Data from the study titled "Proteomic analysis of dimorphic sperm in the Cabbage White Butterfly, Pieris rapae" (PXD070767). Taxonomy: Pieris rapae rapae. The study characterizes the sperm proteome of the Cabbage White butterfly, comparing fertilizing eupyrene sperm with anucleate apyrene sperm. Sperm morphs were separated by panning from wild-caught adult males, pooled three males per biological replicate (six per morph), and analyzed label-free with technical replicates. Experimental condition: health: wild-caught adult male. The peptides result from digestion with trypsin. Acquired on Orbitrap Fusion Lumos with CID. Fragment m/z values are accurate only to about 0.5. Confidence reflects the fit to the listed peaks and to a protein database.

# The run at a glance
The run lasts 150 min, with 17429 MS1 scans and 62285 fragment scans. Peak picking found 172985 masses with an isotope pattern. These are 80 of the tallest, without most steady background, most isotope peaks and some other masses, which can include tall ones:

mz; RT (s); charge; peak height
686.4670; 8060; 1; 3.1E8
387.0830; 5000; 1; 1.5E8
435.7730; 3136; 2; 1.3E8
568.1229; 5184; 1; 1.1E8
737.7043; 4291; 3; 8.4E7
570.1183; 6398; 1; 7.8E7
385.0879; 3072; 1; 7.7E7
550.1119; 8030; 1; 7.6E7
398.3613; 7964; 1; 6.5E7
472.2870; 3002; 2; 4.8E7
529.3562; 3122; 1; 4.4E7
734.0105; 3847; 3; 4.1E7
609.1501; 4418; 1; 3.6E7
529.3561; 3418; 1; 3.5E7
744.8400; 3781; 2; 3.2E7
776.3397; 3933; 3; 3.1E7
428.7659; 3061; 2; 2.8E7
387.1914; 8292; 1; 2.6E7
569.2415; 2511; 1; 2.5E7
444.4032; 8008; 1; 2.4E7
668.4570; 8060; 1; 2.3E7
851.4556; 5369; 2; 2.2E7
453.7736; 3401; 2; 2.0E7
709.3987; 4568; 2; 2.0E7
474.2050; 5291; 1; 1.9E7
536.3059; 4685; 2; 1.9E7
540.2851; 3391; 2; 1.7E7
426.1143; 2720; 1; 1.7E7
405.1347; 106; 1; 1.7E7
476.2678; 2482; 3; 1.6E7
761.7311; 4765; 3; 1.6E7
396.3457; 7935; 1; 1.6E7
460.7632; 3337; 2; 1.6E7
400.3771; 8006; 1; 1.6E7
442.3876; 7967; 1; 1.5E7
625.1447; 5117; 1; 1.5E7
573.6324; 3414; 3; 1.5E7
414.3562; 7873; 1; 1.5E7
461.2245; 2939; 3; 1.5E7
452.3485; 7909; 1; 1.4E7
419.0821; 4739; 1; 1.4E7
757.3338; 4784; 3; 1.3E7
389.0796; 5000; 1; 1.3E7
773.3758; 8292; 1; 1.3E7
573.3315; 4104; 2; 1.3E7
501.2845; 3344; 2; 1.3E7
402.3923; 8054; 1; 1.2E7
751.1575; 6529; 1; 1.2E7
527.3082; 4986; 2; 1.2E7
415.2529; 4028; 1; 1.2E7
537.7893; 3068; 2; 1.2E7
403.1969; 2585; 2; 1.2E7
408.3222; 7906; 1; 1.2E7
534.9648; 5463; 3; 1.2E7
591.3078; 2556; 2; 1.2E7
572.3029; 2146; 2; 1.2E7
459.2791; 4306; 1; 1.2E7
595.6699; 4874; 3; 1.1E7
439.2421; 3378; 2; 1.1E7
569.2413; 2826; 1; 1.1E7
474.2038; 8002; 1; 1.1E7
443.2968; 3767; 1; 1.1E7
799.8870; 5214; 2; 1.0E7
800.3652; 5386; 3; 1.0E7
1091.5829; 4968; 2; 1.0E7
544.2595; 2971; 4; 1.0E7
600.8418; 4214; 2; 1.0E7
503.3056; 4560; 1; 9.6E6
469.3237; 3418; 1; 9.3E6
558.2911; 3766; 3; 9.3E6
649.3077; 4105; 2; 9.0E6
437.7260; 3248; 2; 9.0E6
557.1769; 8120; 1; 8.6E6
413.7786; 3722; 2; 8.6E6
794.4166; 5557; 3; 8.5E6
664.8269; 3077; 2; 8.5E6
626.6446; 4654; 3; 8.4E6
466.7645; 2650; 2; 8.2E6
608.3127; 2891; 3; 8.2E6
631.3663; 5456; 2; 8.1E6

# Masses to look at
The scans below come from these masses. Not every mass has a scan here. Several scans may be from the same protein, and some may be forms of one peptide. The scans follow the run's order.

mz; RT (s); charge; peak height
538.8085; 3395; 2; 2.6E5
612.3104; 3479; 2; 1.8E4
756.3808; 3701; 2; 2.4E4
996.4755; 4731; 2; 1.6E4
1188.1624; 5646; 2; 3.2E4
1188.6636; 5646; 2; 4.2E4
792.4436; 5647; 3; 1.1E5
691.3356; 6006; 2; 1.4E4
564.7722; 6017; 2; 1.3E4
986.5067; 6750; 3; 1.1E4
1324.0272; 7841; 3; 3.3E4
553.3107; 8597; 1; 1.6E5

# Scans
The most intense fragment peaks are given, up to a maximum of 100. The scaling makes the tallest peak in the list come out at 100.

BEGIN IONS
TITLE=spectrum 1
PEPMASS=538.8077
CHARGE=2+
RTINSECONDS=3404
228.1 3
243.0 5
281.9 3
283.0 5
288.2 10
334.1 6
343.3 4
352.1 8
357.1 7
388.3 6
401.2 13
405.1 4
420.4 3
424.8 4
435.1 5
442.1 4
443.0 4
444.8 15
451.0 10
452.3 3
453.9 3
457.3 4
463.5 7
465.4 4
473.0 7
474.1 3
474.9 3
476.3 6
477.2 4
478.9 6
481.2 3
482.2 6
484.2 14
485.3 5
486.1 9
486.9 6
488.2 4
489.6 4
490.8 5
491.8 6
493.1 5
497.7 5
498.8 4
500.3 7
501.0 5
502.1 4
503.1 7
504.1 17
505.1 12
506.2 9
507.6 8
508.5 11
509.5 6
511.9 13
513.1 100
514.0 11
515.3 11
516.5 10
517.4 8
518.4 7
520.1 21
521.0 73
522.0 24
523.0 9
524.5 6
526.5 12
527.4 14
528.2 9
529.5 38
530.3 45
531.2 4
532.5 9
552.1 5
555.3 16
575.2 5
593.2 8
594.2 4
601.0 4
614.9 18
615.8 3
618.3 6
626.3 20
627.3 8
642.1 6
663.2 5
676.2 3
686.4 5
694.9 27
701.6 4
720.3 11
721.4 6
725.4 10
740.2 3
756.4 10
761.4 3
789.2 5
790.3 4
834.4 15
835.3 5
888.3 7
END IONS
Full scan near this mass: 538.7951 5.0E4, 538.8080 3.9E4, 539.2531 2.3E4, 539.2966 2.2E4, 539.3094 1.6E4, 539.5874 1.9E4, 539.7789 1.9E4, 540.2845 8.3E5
Fragment assignments: {"288.2": "y2 +IR", "484.2": "y4 +PV", "555.3": "y5 +A", "626.3": "y6 +A", "725.4": "y7 +V", "888.3": "y8 +Y", "444.8": "y8++", "352.1": "b3 +TSY", "451.0": "b4 +V", "593.2": "b6 +AA", "334.1": "b3-H2O", "504.1": "b5-H2O", "575.2": "b6-H2O", "529.5": "prec-H2O++", "485.3": "y4 iso1", "594.2": "b6 iso1", "627.3": "y6 iso1"}
Match: TSYVAAPVIR (99%)

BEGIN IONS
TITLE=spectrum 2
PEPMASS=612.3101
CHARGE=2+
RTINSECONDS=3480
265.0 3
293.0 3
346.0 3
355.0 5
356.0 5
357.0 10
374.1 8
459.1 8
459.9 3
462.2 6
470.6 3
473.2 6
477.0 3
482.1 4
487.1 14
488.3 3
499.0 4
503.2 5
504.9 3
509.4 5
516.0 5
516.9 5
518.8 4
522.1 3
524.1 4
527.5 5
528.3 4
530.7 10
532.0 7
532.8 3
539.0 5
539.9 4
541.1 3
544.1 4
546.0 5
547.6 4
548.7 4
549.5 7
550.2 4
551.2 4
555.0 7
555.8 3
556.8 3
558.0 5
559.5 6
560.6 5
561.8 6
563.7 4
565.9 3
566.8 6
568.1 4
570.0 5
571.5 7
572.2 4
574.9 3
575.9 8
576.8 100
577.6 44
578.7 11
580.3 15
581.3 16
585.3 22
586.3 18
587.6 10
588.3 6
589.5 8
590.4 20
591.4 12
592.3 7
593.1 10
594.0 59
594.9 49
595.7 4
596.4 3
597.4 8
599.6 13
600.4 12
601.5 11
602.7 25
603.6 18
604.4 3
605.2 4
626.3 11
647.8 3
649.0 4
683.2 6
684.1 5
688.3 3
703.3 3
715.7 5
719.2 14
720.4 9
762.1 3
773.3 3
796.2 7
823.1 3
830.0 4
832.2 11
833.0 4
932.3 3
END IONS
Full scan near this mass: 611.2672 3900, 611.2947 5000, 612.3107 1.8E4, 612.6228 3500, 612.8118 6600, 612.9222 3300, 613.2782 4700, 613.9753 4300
Fragment assignments: {"462.2": "y4", "590.4": "y5 +Q", "719.2": "y6 +E", "293.0": "b2 +EY", "572.2": "y5-H2O", "374.1": "b3-H2O", "487.1": "b4-H2O", "265.0": "a2", "832.2": "y7 or b7-NH3"}
Match: EYVIEQSLDK (90%)

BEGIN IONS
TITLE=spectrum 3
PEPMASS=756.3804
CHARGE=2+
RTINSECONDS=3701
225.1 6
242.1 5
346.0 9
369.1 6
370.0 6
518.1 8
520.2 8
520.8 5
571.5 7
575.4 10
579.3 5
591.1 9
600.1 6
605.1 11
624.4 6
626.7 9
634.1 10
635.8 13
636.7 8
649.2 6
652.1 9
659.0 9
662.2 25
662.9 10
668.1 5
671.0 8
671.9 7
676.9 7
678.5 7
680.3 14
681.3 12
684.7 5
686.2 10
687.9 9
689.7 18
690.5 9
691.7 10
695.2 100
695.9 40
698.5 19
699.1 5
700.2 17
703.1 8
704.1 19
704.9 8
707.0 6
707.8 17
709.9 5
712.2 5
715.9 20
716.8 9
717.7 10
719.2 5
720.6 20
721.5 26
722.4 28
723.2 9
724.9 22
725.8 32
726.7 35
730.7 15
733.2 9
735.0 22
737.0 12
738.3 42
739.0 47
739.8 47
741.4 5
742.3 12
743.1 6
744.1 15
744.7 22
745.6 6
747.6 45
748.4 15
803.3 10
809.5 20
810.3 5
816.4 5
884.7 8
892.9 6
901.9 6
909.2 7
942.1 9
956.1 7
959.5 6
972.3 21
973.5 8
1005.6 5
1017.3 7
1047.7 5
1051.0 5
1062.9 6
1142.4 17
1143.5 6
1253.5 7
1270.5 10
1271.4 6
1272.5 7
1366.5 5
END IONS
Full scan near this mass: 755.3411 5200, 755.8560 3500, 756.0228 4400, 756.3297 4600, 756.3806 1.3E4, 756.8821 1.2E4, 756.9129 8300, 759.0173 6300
Fragment assignments: {"520.2": "y4", "680.3": "y5 +C[+57.0215]", "809.5": "y6 +E", "972.3": "y7 +Y", "1142.4": "y9 +GL", "1270.5": "y10 +Q", "635.8": "y10++", "242.1": "b2 +LQ", "703.1": "b6", "662.2": "y5-H2O", "1253.5": "y10-NH3", "225.1": "b2-NH3", "747.6": "prec-H2O++", "810.3": "y6 iso1", "973.5": "y7 iso1", "1143.5": "y9 iso1", "1271.4": "y10 iso1"}
Match: LQQGLYEC[+57.0215]PIYK (75%)

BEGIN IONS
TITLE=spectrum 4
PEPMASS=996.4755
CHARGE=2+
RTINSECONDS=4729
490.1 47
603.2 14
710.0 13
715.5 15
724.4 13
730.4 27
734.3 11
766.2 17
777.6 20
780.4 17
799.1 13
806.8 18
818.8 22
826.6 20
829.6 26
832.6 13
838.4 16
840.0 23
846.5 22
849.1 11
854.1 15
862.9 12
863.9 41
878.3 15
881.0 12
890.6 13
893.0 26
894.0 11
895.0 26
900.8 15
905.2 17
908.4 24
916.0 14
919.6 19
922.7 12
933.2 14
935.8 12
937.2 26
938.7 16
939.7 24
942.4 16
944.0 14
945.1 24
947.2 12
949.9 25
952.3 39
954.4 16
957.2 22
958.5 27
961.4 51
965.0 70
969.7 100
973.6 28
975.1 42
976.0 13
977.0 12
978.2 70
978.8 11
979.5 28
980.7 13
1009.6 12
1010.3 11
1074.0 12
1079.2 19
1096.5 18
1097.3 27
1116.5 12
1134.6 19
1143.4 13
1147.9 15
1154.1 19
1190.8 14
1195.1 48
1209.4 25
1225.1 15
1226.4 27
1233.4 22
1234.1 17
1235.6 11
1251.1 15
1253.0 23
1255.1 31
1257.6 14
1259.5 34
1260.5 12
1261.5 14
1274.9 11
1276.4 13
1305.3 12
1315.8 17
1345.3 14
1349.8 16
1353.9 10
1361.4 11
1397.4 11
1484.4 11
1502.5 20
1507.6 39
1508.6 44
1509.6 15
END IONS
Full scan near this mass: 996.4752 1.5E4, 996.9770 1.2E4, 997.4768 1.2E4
Fragment assignments: {"490.1": "y5", "603.2": "y6 +L", "766.2": "y7 +Y", "1096.5": "y10 +SNE", "1259.5": "y11 +Y", "1507.6": "y13 +FT", "961.4": "y17++", "1097.3": "b10", "1226.4": "b11 +E", "1502.5": "b13 +YL", "1209.4": "b11-NH3", "878.3": "b8-H2O or y8-NH3", "1260.5": "y11 iso1", "1508.6": "y13 iso1"}
Match: ALNSVFTYSNEYLGNSGR (99%)

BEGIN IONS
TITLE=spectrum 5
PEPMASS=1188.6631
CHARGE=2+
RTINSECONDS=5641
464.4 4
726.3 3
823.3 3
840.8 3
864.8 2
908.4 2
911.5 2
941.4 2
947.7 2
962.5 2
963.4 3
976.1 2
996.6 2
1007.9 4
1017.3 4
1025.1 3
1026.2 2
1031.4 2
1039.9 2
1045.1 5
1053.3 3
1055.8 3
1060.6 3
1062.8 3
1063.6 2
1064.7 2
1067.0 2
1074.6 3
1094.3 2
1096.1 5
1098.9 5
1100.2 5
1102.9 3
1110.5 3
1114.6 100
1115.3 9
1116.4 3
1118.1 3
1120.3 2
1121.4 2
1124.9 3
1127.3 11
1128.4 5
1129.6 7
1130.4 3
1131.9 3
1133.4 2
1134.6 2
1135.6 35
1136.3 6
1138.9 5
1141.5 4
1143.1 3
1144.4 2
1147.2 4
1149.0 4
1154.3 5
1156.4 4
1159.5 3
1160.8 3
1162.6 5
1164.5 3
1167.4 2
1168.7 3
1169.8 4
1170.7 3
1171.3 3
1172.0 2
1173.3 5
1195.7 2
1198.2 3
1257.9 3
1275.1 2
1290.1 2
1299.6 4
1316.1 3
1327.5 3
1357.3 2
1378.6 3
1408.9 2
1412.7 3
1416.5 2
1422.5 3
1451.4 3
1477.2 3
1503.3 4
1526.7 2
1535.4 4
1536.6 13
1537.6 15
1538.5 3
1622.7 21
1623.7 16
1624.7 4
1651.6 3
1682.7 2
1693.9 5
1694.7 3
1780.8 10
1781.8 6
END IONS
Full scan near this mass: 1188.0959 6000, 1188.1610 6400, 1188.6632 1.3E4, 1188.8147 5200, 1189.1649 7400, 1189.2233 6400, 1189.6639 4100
Fragment assignments: {"1127.3": "y10", "1299.6": "y12 +TA", "1412.7": "y13 +I", "1622.7": "y15 +PI", "1693.9": "y16 +A", "1780.8": "y17 +S", "963.4": "b10", "941.4": "y8-H2O", "1110.5": "y10-NH3", "1159.5": "b12-H2O", "1128.4": "y10 iso1", "1623.7": "y15 iso1", "1781.8": "y17 iso1"}
Match: LSAPIISAPIITAPAYSTANLYK selected as M+1 (60%)

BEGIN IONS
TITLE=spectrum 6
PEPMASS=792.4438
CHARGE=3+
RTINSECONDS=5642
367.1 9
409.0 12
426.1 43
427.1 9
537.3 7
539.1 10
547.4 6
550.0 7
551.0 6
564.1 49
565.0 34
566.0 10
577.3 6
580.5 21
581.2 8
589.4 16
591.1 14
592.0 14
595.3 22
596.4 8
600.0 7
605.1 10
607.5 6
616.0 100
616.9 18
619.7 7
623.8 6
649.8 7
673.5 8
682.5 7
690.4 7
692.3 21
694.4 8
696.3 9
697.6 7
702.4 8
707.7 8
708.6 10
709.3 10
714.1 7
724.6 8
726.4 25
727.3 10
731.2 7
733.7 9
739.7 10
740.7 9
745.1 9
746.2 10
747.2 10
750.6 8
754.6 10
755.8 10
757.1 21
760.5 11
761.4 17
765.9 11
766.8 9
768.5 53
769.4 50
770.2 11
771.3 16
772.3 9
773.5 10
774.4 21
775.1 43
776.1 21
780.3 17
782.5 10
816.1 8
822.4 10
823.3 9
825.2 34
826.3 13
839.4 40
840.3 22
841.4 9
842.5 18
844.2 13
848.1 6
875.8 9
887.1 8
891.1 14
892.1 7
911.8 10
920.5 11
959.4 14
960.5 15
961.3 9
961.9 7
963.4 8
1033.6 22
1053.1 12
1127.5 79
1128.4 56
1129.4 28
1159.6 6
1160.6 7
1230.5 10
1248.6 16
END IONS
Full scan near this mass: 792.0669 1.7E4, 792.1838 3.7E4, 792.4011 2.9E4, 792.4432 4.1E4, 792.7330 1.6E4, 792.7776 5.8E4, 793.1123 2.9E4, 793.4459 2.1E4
Fragment assignments: {"537.3": "y4", "709.3": "y6 +TA", "959.4": "y8 +YS", "1127.5": "y10 +PA", "600.0": "y11++ +A", "891.1": "y17++", "595.3": "b6", "682.5": "b7 +S", "539.1": "b11++", "589.4": "b12++ +T", "1248.6": "b13 +A", "673.5": "b14++ +P", "1033.6": "b21++", "577.3": "b6-H2O", "1159.6": "b12-H2O", "616.0": "b13-H2O++", "825.2": "b17-H2O++", "596.4": "b6 iso1", "1128.4": "y10 iso1"}
Match: LSAPIISAPIITAPAYSTANLYK (90%)

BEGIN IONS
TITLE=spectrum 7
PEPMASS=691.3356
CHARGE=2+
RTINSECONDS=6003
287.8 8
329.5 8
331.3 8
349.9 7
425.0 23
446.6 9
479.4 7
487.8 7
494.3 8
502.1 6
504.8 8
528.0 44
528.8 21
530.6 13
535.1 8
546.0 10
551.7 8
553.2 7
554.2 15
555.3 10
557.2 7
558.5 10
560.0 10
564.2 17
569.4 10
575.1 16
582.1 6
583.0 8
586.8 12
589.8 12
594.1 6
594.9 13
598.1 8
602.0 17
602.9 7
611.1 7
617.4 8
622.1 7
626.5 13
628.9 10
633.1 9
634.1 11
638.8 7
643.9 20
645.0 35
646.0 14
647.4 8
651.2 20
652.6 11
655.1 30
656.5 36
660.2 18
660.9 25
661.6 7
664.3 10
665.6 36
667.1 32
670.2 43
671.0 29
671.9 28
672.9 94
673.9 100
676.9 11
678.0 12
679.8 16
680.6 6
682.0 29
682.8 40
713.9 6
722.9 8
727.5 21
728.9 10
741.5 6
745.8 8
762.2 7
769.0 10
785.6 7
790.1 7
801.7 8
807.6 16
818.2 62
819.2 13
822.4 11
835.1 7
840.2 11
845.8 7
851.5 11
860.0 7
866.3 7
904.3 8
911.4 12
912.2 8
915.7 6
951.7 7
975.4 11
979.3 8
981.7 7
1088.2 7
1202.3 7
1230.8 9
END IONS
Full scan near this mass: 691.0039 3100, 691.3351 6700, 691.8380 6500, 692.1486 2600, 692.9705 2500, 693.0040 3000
Fragment assignments: {"554.2": "y4", "655.1": "y5 +T", "818.2": "y6 +Y", "564.2": "b5", "975.4": "b8 +YTF", "546.0": "b5-H2O", "819.2": "y6 iso1"}
Match: GYDDLYTFIFK (90%)

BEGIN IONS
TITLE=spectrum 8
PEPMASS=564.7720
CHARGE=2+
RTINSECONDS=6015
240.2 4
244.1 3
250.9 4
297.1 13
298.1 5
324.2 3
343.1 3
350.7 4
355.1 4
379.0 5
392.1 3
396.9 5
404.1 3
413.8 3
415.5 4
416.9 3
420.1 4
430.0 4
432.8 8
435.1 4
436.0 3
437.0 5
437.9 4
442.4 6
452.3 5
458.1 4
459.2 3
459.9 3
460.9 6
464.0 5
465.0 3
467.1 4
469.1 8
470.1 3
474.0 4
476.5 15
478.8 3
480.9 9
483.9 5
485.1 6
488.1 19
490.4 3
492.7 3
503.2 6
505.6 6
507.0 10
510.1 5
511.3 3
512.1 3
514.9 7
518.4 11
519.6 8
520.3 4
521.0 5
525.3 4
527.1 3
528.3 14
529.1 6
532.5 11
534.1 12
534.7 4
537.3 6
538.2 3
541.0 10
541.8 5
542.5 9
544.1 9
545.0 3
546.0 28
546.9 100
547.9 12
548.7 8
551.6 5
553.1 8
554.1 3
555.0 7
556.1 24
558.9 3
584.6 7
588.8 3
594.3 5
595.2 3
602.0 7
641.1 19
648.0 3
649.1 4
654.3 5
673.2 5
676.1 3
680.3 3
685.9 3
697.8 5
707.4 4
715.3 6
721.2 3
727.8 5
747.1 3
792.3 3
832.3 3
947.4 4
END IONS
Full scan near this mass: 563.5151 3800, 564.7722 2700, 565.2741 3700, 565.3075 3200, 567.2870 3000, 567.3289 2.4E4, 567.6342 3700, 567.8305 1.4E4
Fragment assignments: {"297.1": "y2 +DY", "641.1": "y5 +C[+57.0215]AL", "488.1": "b5", "832.3": "b8 +C[+57.0215]AL", "947.4": "b9 +D"}
Match: GVALFC[+57.0215]ALDY (90%)

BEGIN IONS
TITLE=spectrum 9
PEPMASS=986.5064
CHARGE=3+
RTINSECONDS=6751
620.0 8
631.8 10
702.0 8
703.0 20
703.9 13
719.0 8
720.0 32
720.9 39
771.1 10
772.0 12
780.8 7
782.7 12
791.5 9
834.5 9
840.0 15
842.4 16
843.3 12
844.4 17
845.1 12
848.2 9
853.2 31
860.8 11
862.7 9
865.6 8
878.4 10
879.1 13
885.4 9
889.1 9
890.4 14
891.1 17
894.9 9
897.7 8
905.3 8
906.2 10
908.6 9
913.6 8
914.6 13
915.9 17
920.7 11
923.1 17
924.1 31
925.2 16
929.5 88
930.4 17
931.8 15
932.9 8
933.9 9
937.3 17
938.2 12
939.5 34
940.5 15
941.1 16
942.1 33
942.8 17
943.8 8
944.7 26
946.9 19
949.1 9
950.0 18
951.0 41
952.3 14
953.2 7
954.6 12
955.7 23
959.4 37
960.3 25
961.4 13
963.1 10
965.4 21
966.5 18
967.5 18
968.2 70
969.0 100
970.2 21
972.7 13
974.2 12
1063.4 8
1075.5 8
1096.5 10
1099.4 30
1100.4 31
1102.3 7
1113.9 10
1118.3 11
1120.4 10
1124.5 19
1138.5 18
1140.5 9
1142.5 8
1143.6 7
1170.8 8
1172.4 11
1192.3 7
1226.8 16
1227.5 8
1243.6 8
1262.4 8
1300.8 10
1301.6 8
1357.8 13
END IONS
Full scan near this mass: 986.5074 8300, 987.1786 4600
Fragment assignments: {"842.4": "y8", "1099.4": "y10 +PC[+57.0215]", "1262.4": "y11 +Y", "853.2": "y15++", "968.2": "b8", "1138.5": "b10 +GL", "929.5": "b16++", "1227.5": "b22++", "1142.5": "y21-H2O++", "969.0": "b17-H2O++"}
Match: IPEEWLSLGLIEGEQYPC[+57.0215]PGLAFLPK selected as M+1 (30%)

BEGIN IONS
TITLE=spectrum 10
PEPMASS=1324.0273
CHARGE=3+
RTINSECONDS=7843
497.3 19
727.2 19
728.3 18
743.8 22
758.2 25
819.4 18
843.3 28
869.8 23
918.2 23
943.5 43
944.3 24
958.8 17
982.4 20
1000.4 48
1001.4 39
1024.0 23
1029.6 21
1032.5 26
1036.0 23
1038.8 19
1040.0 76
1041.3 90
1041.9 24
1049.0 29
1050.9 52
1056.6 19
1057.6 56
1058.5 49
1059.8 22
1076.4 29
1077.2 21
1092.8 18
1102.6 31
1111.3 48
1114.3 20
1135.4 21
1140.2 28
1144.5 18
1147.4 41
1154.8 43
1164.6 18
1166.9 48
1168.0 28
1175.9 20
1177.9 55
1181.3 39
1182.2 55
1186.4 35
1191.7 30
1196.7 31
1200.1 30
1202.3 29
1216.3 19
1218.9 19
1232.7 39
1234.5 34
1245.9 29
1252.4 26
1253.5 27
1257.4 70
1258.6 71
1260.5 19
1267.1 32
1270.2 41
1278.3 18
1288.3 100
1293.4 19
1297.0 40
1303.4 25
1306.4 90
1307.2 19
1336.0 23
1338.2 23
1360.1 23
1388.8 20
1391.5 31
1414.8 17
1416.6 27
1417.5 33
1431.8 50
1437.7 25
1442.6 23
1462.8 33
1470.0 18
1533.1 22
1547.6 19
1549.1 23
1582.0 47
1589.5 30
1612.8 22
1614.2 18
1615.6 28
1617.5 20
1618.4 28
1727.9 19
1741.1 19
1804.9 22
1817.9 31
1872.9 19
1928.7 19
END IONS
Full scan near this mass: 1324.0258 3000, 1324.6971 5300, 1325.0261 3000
Fragment assignments: {"943.5": "y9", "1000.4": "y10 +G", "1547.6": "y15", "1177.9": "y23++", "1817.9": "b17", "1391.5": "b26++", "1041.3": "b20-H2O++", "1612.8": "b31-H2O++", "944.3": "y9 iso1", "1001.4": "y10 iso1"}
Match: FVEPQPADLAALYAESDPLAPIIFVLSTGTDPAADLLK selected as M+1 (45%)

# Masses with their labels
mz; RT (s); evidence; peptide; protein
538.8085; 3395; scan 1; TSYVAAPVIR; Uncharacterized protein (A0A9P0TRW8)
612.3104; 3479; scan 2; EYVIEQSLDK; AAA+ ATPase domain-containing protein (A0A9P0T1G3)
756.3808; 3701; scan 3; LQQGLYEC[+57.0215]PIYK (uncertain); AAA+ ATPase domain-containing protein (A0A9P0T1G3), if the peptide is right
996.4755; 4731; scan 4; ALNSVFTYSNEYLGNSGR; AAA+ ATPase domain-containing protein (A0A9P0T1G3)
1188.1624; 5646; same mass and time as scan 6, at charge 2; LSAPIISAPIITAPAYSTANLYK; Uncharacterized protein (A0A9P0TRW8)
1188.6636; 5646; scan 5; LSAPIISAPIITAPAYSTANLYK selected as M+1 (uncertain); Uncharacterized protein (A0A9P0TRW8), if the peptide is right
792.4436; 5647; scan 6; LSAPIISAPIITAPAYSTANLYK; Uncharacterized protein (A0A9P0TRW8)
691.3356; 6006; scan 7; GYDDLYTFIFK; AAA+ ATPase domain-containing protein (A0A9P0T1G3)
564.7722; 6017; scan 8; GVALFC[+57.0215]ALDY; AAA+ ATPase domain-containing protein (A0A9P0T1G3)
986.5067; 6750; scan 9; IPEEWLSLGLIEGEQYPC[+57.0215]PGLAFLPK selected as M+1 (only a guess); AAA+ ATPase domain-containing protein (A0A9P0T1G3), if the peptide is right
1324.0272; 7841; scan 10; FVEPQPADLAALYAESDPLAPIIFVLSTGTDPAADLLK selected as M+1 (only a guess); AAA+ ATPase domain-containing protein (A0A9P0T1G3), if the peptide is right
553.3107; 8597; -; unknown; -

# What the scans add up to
- Scans 1 and 6: 2 peptides of Uncharacterized protein (PIBRA_LOCUS10157, A0A9P0TRW8, Pieris brassicae). These scans cover residues 160-182 and 191-200 of its 246 residues. Scan 5 may belong here too.
- Scans 2, 4, 7 and 8: 4 peptides of AAA+ ATPase domain-containing protein (PIBRA_LOCUS2595, A0A9P0T1G3, Pieris brassicae). These scans cover residues 1058-1067, 1470-1487, 1768-1778 and 4173-4182 of its 4182 residues. Scans 3, 9 and 10 may belong here too.